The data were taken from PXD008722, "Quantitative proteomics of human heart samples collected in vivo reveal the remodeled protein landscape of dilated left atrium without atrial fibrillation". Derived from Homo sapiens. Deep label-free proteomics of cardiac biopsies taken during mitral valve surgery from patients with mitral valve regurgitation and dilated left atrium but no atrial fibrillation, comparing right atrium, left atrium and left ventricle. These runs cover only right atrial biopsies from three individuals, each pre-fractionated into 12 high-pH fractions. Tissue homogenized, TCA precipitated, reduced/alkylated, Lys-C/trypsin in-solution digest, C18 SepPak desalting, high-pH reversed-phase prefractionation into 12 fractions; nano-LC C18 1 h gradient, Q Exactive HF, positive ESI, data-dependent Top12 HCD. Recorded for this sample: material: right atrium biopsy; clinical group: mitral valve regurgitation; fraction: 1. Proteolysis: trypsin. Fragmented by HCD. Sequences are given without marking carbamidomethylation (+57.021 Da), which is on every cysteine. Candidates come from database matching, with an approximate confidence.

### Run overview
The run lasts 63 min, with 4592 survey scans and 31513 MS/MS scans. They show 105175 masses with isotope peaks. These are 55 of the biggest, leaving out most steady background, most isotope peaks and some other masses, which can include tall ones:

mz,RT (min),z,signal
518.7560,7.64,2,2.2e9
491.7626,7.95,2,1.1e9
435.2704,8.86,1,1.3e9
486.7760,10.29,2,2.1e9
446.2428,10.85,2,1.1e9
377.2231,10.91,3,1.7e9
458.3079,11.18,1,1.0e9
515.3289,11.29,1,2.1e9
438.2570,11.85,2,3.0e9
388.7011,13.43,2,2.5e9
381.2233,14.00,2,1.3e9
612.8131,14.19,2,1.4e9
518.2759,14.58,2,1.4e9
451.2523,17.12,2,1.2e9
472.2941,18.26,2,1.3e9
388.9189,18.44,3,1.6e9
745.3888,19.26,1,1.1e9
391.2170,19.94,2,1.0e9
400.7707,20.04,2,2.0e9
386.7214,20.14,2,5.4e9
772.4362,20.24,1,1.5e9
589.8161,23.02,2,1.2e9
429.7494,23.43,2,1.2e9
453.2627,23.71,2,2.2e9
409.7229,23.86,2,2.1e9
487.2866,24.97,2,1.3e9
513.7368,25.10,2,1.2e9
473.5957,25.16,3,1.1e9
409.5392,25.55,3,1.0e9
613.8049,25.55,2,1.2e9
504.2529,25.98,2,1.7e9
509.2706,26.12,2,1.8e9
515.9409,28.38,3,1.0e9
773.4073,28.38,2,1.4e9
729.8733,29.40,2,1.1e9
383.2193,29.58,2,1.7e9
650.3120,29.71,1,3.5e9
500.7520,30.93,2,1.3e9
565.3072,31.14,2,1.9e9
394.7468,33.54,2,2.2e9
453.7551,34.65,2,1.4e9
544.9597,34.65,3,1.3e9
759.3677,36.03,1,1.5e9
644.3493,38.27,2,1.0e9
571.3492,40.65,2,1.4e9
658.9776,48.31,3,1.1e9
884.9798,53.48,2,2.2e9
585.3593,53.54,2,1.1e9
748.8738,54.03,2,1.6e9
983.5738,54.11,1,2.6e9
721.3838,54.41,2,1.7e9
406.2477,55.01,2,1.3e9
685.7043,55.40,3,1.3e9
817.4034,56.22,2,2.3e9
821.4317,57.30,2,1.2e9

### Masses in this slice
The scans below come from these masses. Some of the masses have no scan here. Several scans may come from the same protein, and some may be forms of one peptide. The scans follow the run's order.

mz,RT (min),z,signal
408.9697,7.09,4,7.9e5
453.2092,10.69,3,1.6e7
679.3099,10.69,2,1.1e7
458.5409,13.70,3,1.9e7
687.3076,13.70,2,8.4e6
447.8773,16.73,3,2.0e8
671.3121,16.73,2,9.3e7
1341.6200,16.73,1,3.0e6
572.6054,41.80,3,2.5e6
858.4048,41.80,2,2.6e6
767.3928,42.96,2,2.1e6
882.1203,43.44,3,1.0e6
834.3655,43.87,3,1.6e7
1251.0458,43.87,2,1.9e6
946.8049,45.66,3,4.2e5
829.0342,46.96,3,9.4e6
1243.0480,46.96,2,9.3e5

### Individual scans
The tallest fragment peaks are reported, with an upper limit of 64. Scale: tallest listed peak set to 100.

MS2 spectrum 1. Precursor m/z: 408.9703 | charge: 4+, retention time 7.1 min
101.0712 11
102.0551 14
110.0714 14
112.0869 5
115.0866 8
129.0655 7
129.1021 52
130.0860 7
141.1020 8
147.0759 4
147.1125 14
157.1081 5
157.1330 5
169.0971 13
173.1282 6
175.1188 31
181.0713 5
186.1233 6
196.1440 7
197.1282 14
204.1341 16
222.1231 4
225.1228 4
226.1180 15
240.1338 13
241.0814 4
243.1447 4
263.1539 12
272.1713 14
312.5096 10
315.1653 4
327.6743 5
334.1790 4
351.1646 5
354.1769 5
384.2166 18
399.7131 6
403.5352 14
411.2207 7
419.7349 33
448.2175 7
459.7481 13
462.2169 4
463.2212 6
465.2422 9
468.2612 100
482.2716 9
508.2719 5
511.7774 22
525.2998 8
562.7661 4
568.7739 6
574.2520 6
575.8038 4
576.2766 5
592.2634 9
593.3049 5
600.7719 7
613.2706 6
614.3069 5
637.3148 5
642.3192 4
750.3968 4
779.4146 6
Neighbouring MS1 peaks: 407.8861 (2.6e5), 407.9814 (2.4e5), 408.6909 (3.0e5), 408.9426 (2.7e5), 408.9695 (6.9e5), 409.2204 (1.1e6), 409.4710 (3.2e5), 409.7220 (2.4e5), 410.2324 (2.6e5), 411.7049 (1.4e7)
Candidate sequences: {"EKPQQSPAIEHGRR": "secure, 99%"}
Peak annotations: [(175.1188, "y1"), (130.0860, "y3(3+)"), (525.2998, "y4"), (263.1539, "y4(2+)"), (327.6743, "y5(2+)"), (384.2166, "y6(2+)"), (419.7349, "y7(2+)"), (468.2612, "y8(2+)"), (312.5096, "y8(3+)"), (511.7774, "y9(2+)"), (575.8038, "y10(2+)"), (157.1081, "y1-H2O"), (508.2719, "y4-NH3"), (637.3148, "y5-NH3"), (750.3968, "y6-NH3"), (411.2207, "y7-NH3(2+)"), (459.7481, "y8-NH3(2+)"), (240.1338, "b2-H2O"), (169.0971, "b3-H2O(2+)"), (465.2422, "b4-H2O"), (593.3049, "b5-H2O"), (614.3069, "b11-H2O(2+)"), (102.0551, "a1"), (226.1180, "int PQ"), (354.1769, "int PQQ"), (482.2716, "int KPQQ"), (101.0712, "imm(Q)"), (110.0714, "imm(H)"), (112.0869, "imm(R-NH3)")]

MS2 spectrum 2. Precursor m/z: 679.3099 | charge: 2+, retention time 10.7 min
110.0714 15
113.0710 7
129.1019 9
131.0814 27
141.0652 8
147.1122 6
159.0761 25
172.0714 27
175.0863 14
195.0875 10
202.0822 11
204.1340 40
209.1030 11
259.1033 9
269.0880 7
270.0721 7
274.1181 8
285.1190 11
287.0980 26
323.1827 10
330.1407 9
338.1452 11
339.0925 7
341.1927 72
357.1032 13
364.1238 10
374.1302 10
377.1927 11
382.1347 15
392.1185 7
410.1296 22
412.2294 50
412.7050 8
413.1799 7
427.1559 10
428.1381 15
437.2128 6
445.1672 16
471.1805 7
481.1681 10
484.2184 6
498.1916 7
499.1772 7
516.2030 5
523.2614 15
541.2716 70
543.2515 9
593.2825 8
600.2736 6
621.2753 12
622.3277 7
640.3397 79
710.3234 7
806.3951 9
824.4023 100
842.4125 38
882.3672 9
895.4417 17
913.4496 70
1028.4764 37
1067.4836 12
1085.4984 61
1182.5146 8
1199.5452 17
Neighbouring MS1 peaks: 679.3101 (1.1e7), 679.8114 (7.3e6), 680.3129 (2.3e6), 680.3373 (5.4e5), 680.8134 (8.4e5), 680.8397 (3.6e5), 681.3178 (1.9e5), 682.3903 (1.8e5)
Candidate sequences: {"ASNGDAW(ox)VEAHGK": "probable, 90%"}
Peak annotations: [(147.1122, "y1"), (204.1340, "y2"), (341.1927, "y3"), (412.2294, "y4"), (541.2716, "y5"), (640.3397, "y6"), (842.4125, "y7"), (913.4496, "y8"), (1028.4764, "y9"), (1085.4984, "y10"), (543.2515, "y10(2+)"), (1199.5452, "y11"), (600.2736, "y11(2+)"), (159.0761, "b2"), (330.1407, "b4"), (445.1672, "b5"), (516.2030, "b6"), (129.1019, "y1-H2O"), (323.1827, "y3-H2O"), (523.2614, "y5-H2O"), (622.3277, "y6-H2O"), (824.4023, "y7-H2O"), (412.7050, "y7-H2O(2+)"), (895.4417, "y8-H2O"), (1067.4836, "y10-H2O"), (1182.5146, "y11-NH3"), (141.0652, "b2-H2O"), (427.1559, "b5-H2O"), (428.1381, "b5-NH3"), (498.1916, "b6-H2O"), (499.1772, "b6-NH3"), (131.0814, "a2"), (172.0714, "int NG"), (195.0875, "int HG"), (202.0822, "int SN"), (209.1030, "int AH"), (259.1033, "int SNG"), (274.1181, "int AW(ox)"), (287.0980, "int NGD"), (338.1452, "int EAH"), (374.1302, "int SNGD"), (437.2128, "int VEAH"), (110.0714, "imm(H)")]

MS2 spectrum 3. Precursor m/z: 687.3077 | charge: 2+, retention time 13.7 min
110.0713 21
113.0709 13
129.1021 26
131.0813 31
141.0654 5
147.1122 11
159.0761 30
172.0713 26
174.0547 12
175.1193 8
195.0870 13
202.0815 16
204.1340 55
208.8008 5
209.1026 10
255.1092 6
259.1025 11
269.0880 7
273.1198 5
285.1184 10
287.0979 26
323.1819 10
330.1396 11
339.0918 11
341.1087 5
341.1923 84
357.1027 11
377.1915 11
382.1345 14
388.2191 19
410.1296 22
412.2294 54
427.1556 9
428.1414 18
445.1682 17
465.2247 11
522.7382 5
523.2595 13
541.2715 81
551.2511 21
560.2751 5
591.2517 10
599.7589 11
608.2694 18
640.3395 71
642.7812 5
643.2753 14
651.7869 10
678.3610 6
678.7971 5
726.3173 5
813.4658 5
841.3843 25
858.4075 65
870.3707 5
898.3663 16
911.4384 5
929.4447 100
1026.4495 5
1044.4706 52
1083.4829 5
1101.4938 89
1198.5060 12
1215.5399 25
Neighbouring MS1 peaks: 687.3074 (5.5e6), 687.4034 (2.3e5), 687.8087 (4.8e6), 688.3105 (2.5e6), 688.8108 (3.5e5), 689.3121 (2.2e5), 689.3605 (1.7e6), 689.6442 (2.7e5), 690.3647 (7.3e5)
Compared with scan 2, the neutral mass is about 16.00 Da heavier. The peaks in common include that scan's b4, b5, y1, y2, y3, y4, y5 and y6. Shifted by that mass, divided by the ion's charge: scan 2's y7 to 858.4075, y8 to 929.4447, y9 to 1044.4706, y10 to 1101.4938, y10(2+) to 551.2511.
Candidate sequences: {"ASNGDAW(diox)VEAHGK": "probable, 90%"}
Peak annotations: [(147.1122, "y1"), (204.1340, "y2"), (341.1923, "y3"), (412.2294, "y4"), (541.2715, "y5"), (640.3395, "y6"), (858.4075, "y7"), (929.4447, "y8"), (465.2247, "y8(2+)"), (1044.4706, "y9"), (522.7382, "y9(2+)"), (1101.4938, "y10"), (551.2511, "y10(2+)"), (1215.5399, "y11"), (608.2694, "y11(2+)"), (651.7869, "y12(2+)"), (159.0761, "b2"), (273.1198, "b3"), (330.1396, "b4"), (445.1682, "b5"), (129.1021, "y1-H2O"), (323.1819, "y3-H2O"), (523.2595, "y5-H2O"), (841.3843, "y7-NH3"), (911.4384, "y8-H2O"), (1083.4829, "y10-H2O"), (1198.5060, "y11-NH3"), (599.7589, "y11-NH3(2+)"), (642.7812, "y12-H2O(2+)"), (643.2753, "y12-NH3(2+)"), (141.0654, "b2-H2O"), (255.1092, "b3-H2O"), (427.1556, "b5-H2O"), (428.1414, "b5-NH3"), (131.0813, "a2"), (678.7971, "precursor-NH3(2+)"), (172.0713, "int NG"), (195.0870, "int HG"), (202.0815, "int SN"), (209.1026, "int AH"), (259.1025, "int SNG"), (287.0979, "int NGD"), (110.0713, "imm(H)")]

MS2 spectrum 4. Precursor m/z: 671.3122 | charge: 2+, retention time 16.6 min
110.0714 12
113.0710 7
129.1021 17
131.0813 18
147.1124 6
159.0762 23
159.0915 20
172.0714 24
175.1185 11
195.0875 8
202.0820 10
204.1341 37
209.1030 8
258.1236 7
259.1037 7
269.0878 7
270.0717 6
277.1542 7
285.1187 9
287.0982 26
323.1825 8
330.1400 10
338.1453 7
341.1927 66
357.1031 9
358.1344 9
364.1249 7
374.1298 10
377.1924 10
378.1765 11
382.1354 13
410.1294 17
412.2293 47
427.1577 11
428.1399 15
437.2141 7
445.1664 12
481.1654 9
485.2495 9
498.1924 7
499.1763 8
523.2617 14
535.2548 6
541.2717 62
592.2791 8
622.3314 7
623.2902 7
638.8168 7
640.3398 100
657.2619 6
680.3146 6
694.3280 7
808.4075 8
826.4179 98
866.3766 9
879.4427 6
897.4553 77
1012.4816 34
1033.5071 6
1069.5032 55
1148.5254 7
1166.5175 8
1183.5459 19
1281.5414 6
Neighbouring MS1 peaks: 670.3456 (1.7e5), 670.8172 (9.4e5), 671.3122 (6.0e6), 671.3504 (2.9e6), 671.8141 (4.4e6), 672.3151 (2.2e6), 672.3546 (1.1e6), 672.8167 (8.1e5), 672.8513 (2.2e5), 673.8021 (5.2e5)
Relative to scan 2, the neutral mass is about 16.00 Da lighter. The peaks in common include that scan's b4, b5, y1, y2, y3, y4, y5 and y6. Shifted by that mass, divided by the ion's charge: that scan's y7 to 826.4179, y8 to 897.4553, y9 to 1012.4816, y10 to 1069.5032, y10(2+) to 535.2548.
Candidate sequences: {"ASNGDAWVEAHGK": "secure, 99%"}
Peak annotations: [(147.1124, "y1"), (204.1341, "y2"), (341.1927, "y3"), (412.2293, "y4"), (541.2717, "y5"), (640.3398, "y6"), (826.4179, "y7"), (897.4553, "y8"), (1012.4816, "y9"), (1069.5032, "y10"), (535.2548, "y10(2+)"), (1183.5459, "y11"), (592.2791, "y11(2+)"), (159.0762, "b2"), (330.1400, "b4"), (445.1664, "b5"), (129.1021, "y1-H2O"), (323.1825, "y3-H2O"), (523.2617, "y5-H2O"), (622.3314, "y6-H2O"), (808.4075, "y7-H2O"), (879.4427, "y8-H2O"), (1166.5175, "y11-NH3"), (427.1577, "b5-H2O"), (428.1399, "b5-NH3"), (498.1924, "b6-H2O"), (499.1763, "b6-NH3"), (131.0813, "a2"), (172.0714, "int NG"), (195.0875, "int HG"), (202.0820, "int SN"), (209.1030, "int AH"), (258.1236, "int AW"), (259.1037, "int SNG"), (287.0982, "int NGD"), (338.1453, "int EAH"), (358.1344, "int NGDA"), (374.1298, "int SNGD"), (437.2141, "int VEAH"), (110.0714, "imm(H)"), (159.0915, "imm(W)")]

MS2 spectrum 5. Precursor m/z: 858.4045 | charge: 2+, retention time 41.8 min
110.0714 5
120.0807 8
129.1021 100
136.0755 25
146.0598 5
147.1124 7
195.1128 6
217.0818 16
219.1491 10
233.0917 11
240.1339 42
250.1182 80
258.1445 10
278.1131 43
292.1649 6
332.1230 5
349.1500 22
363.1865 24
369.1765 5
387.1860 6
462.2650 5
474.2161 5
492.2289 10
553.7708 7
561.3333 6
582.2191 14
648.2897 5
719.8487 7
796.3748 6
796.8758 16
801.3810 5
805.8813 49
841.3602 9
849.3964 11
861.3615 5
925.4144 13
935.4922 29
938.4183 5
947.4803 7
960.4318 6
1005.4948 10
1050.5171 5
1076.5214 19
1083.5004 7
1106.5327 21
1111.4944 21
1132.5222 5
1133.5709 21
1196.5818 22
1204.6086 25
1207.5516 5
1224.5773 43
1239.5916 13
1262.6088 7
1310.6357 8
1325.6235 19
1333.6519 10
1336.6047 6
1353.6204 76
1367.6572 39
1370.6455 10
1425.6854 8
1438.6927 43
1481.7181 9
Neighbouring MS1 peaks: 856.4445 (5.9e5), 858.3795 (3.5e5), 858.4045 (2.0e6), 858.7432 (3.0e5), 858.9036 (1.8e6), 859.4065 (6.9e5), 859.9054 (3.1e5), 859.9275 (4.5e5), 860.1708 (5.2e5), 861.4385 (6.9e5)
Candidate sequences: {"NYAGAYREWLEKES": "secure, 99%"}
Peak annotations: [(363.1865, "y3"), (492.2289, "y4"), (1239.5916, "y9"), (1310.6357, "y10"), (1367.6572, "y11"), (1438.6927, "y12"), (719.8487, "y12(2+)"), (801.3810, "y13(2+)"), (278.1131, "b2"), (349.1500, "b3"), (796.3748, "b7"), (925.4144, "b8"), (1111.4944, "b9"), (1224.5773, "b10"), (1353.6204, "b11"), (1481.7181, "b12"), (805.8813, "b13(2+)"), (217.0818, "y2-H2O"), (474.2161, "y4-H2O"), (332.1230, "b3-NH3"), (1207.5516, "b10-NH3"), (1336.6047, "b11-NH3"), (796.8758, "b13-H2O(2+)"), (250.1182, "a2"), (1083.5004, "a9"), (1196.5818, "a10"), (1325.6235, "a11"), (849.3964, "precursor-H2O(2+)"), (240.1339, "int EK-H2O"), (258.1445, "int EK"), (369.1765, "int EKE-H2O"), (387.1860, "int EKE"), (136.0755, "imm(Y)")]

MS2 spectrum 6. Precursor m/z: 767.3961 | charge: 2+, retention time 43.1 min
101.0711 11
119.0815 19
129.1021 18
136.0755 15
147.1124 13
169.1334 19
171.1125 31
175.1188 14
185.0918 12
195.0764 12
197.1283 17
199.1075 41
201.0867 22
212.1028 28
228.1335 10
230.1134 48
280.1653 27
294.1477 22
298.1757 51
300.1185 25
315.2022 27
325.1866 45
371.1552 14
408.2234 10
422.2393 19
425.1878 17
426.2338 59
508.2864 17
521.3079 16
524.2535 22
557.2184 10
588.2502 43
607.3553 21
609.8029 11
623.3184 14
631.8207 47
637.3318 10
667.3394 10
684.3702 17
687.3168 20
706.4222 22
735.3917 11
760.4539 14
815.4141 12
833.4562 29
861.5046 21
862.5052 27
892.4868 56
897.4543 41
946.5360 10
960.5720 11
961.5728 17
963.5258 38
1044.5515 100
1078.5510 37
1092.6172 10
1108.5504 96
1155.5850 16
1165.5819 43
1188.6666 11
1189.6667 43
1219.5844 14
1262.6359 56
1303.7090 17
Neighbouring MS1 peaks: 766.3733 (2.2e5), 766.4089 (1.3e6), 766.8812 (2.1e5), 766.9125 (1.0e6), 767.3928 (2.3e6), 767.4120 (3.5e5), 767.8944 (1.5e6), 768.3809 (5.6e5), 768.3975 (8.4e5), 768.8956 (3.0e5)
Candidate sequences: {"TPVQPNPIVYMM(ox)K": "probable, 95%", "TPVQPNPIVYM(ox)MK": "outside chance, 5%"}
Peak annotations, assuming the first: [(147.1124, "y1"), (294.1477, "y2"), (425.1878, "y3"), (588.2502, "y4"), (687.3168, "y5"), (897.4543, "y7"), (1108.5504, "y9"), (199.1075, "b2"), (298.1757, "b3"), (426.2338, "b4"), (637.3318, "b6"), (946.5360, "b9"), (129.1021, "y1-H2O"), (524.2535, "y4-CH4SO"), (623.3184, "y5-CH4SO"), (833.4562, "y7-CH4SO"), (1044.5515, "y9-CH4SO"), (1219.5844, "y10-NH3"), (280.1653, "b3-H2O"), (408.2234, "b4-H2O"), (171.1125, "a2"), (735.3917, "precursor-CH4SO(2+)"), (325.1866, "int PVQ"), (422.2393, "int PVQP"), (521.3079, "int PNPIV"), (684.3702, "int PNPIVY"), (101.0711, "imm(Q)"), (136.0755, "imm(Y)")]

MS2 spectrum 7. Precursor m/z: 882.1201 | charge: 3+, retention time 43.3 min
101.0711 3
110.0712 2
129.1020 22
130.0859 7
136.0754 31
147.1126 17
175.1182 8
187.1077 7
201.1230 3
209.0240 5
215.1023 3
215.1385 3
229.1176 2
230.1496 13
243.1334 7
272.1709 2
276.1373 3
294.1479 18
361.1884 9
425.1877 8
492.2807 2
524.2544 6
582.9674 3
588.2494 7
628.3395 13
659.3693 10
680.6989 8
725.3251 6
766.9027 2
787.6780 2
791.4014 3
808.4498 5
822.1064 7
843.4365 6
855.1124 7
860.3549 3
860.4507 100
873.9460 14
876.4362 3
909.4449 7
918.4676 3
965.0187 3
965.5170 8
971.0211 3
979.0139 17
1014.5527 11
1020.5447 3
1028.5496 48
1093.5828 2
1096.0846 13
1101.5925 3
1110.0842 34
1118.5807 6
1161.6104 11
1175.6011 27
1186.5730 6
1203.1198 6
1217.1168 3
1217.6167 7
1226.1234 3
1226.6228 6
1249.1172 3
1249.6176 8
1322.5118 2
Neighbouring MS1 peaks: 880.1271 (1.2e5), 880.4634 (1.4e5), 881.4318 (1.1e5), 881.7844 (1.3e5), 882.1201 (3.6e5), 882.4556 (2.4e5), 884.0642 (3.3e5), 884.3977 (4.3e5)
Candidate sequences: {"DVYPEPPRRTPVQPNPIVYMM(ox)K as its M+1 isotope": "probable, 90%"}
Peak annotations: [(147.1126, "y1"), (294.1479, "y2"), (425.1877, "y3"), (588.2494, "y4"), (1020.5447, "y17(2+)"), (843.4365, "y21(3+)"), (215.1023, "b2"), (873.9460, "b15(2+)"), (979.0139, "b17(2+)"), (1028.5496, "b18(2+)"), (1110.0842, "b19(2+)"), (1175.6011, "b20(2+)"), (1249.1172, "b21(2+)"), (129.1020, "y1-H2O"), (130.0859, "y1-NH3"), (230.1496, "y2-CH4SO"), (276.1373, "y2-H2O"), (361.1884, "y3-CH4SO"), (524.2544, "y4-CH4SO"), (187.1077, "a2"), (860.4507, "precursor-CH4SO(3+)"), (101.0711, "imm(Q)"), (136.0754, "imm(Y)"), (1249.6176, "b21(2+) isotope")]

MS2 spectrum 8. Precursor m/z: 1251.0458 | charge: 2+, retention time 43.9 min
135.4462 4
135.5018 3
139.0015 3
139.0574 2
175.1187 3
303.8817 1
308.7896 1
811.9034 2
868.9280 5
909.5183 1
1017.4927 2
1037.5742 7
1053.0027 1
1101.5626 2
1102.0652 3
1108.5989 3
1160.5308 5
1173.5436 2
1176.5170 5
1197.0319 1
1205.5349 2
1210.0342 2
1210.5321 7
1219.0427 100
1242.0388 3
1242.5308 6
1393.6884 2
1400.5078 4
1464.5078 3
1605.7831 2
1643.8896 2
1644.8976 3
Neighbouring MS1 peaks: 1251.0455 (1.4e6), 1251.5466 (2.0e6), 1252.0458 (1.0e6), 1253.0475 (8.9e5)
Candidate sequences: {"CM(ox)CPAENPGCRDQPFTILYR": "probable, 90%"}
Peak annotations: [(175.1187, "y1"), (909.5183, "y7"), (1037.5742, "y8"), (811.9034, "y13(2+)"), (868.9280, "y14(2+)"), (1017.4927, "y17(2+)"), (1464.5078, "b12"), (1605.7831, "y13-NH3"), (1400.5078, "b12-CH4SO"), (1219.0427, "precursor-CH4SO(2+)"), (1242.0388, "precursor-H2O(2+)"), (1242.5308, "precursor-NH3(2+)")]

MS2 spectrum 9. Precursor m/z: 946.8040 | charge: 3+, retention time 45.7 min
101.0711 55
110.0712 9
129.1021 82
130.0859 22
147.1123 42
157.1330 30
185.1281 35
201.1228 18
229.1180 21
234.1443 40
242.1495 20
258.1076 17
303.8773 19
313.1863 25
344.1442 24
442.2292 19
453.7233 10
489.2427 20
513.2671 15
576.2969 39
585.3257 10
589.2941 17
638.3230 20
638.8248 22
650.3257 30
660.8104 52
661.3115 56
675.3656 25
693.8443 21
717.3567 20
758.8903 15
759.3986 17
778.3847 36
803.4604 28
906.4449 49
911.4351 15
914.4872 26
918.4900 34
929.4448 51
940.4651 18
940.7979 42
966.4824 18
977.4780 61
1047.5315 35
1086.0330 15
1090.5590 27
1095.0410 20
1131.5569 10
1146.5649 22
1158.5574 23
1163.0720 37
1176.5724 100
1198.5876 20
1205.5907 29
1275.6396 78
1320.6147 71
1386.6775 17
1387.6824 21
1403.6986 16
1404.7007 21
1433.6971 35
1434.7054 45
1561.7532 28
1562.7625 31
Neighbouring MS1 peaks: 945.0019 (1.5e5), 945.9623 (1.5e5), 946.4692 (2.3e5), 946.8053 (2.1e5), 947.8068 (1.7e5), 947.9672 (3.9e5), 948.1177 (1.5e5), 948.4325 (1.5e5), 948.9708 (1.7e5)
Candidate sequences: {"ALQEAHQQTLDDLQAEEDKVNTLTK": "probable, 85%"}
Peak annotations: [(147.1123, "y1"), (1095.0410, "y19(2+)"), (185.1281, "b2"), (313.1863, "b3"), (442.2292, "b4"), (513.2671, "b5"), (650.3257, "b6"), (778.3847, "b7"), (906.4449, "b8"), (453.7233, "b8(2+)"), (129.1021, "y1-H2O"), (130.0859, "y1-NH3"), (1086.0330, "y19-H2O(2+)"), (157.1330, "a2"), (940.7979, "precursor-H2O(3+)"), (344.1442, "int LDD"), (101.0711, "imm(Q)"), (110.0712, "imm(H)")]

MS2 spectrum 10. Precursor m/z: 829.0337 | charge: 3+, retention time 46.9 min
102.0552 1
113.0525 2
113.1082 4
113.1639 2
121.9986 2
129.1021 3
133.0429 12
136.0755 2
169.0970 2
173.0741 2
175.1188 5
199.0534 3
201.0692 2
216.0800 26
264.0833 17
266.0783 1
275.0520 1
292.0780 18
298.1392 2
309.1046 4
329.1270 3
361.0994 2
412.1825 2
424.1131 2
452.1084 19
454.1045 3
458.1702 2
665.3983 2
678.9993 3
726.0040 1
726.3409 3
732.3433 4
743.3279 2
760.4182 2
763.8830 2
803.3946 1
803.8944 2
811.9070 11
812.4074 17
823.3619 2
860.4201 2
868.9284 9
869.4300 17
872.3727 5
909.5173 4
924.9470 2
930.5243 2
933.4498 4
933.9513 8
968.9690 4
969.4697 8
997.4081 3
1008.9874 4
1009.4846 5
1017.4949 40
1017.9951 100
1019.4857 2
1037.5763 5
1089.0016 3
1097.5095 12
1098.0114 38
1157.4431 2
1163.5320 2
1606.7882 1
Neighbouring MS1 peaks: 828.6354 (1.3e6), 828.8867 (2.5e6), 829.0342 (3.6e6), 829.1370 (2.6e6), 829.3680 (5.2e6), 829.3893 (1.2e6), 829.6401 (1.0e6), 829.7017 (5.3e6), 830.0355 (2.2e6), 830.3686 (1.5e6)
Relative to scan 8, this peptide measures about 16.00 Da lighter. Shared peaks include that scan's y1, y7, y8, y13(2+), y14(2+) and y17(2+).
Candidate sequences: {"CMCPAENPGCRDQPFTILYR": "secure, 99%"}
Peak annotations: [(175.1188, "y1"), (665.3983, "y5"), (909.5173, "y7"), (1037.5763, "y8"), (811.9070, "y13(2+)"), (868.9284, "y14(2+)"), (933.4498, "y15(2+)"), (968.9690, "y16(2+)"), (1017.4949, "y17(2+)"), (1097.5095, "y18(2+)"), (292.0780, "b2"), (452.1084, "b3"), (803.3946, "y13-NH3(2+)"), (860.4201, "y14-NH3(2+)"), (1008.9874, "y17-NH3(2+)"), (1089.0016, "y18-NH3(2+)"), (133.0429, "a1"), (264.0833, "a2"), (424.1131, "a3"), (823.3619, "precursor-NH3(3+)"), (298.1392, "int PAE"), (329.1270, "int CPA"), (412.1825, "int PAEN"), (458.1702, "int CPAE"), (102.0552, "imm(E)"), (136.0755, "imm(Y)"), (803.8944, "y13-NH3(2+) isotope"), (812.4074, "y13(2+) isotope"), (869.4300, "y14(2+) isotope"), (933.9513, "y15(2+) isotope"), (969.4697, "y16(2+) isotope"), (1009.4846, "y17-NH3(2+) isotope")]

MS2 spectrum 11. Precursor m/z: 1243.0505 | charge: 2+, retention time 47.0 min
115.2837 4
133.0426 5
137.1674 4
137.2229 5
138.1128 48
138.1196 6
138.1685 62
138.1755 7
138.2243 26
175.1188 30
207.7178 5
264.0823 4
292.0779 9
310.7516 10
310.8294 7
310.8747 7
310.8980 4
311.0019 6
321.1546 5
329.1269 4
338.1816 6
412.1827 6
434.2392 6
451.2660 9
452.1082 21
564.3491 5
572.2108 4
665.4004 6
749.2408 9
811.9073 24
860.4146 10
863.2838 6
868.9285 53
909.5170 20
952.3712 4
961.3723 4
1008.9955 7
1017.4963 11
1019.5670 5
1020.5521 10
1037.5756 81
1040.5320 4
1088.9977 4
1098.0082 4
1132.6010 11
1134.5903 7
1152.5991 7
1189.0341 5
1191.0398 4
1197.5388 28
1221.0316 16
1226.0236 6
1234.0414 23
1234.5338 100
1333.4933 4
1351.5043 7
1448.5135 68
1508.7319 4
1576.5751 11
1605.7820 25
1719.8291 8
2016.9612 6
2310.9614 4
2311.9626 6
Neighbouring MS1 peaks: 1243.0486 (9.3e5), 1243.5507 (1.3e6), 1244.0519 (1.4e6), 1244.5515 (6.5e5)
The same neutral mass as scan 10, at another charge and at about the same time. Shared peaks include that scan's b3, y1, y5, y7, y8, y13(2+), y14(2+) and y17(2+).
Candidate sequences: {"CMCPAENPGCRDQPFTILYR": "secure, 99%"}
Peak annotations: [(175.1188, "y1"), (338.1816, "y2"), (451.2660, "y3"), (564.3491, "y4"), (665.4004, "y5"), (909.5170, "y7"), (1037.5756, "y8"), (1152.5991, "y9"), (811.9073, "y13(2+)"), (868.9285, "y14(2+)"), (1017.4963, "y17(2+)"), (292.0779, "b2"), (452.1082, "b3"), (749.2408, "b6"), (863.2838, "b7"), (1333.4933, "b11"), (1448.5135, "b12"), (1576.5751, "b13"), (961.3723, "b16(2+)"), (2310.9614, "b19"), (321.1546, "y2-NH3"), (434.2392, "y3-NH3"), (1019.5670, "y8-H2O"), (1020.5521, "y8-NH3"), (1134.5903, "y9-H2O"), (1508.7319, "y12-NH3"), (1605.7820, "y13-NH3"), (1719.8291, "y14-NH3"), (860.4146, "y14-NH3(2+)"), (2016.9612, "y17-NH3"), (1088.9977, "y18-NH3(2+)"), (952.3712, "b16-H2O(2+)"), (133.0426, "a1"), (264.0823, "a2"), (1234.0414, "precursor-H2O(2+)"), (1234.5338, "precursor-NH3(2+)"), (329.1269, "int CPA"), (412.1827, "int PAEN"), (2311.9626, "b19 isotope")]

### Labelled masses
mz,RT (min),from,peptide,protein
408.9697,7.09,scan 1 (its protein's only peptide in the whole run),EKPQQSPAIEHGRR,MLF1 (rests on one peptide)
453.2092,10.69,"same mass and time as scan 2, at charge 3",ASNGDAW(ox)VEAHGK,HSPA9
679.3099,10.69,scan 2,ASNGDAW(ox)VEAHGK,HSPA9
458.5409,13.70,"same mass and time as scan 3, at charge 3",ASNGDAW(diox)VEAHGK,HSPA9
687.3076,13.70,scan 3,ASNGDAW(diox)VEAHGK,HSPA9
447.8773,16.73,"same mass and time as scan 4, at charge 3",ASNGDAWVEAHGK,HSPA9
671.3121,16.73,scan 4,ASNGDAWVEAHGK,HSPA9
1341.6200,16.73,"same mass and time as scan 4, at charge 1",ASNGDAWVEAHGK,HSPA9
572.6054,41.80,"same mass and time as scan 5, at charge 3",NYAGAYREWLEKES,TSTD1
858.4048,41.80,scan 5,NYAGAYREWLEKES,TSTD1
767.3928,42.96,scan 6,TPVQPNPIVYMM(ox)K (site uncertain),NDUFB10
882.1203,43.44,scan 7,DVYPEPPRRTPVQPNPIVYMM(ox)K as its M+1 isotope,NDUFB10
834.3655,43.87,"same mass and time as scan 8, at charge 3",CM(ox)CPAENPGCRDQPFTILYR,FBLN5
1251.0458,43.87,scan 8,CM(ox)CPAENPGCRDQPFTILYR,FBLN5
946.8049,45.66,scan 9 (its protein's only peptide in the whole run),ALQEAHQQTLDDLQAEEDKVNTLTK,MYH1 (or a close relative) (rests on one peptide)
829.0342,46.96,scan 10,CMCPAENPGCRDQPFTILYR,FBLN5
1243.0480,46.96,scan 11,CMCPAENPGCRDQPFTILYR,FBLN5

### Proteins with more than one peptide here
- Scans 6 and 7: 2 peptides of NADH dehydrogenase [ubiquinone] 1 beta subcomplex subunit 10 (NDUFB10, O96000). These scans cover residues 8-29 of its 172 residues.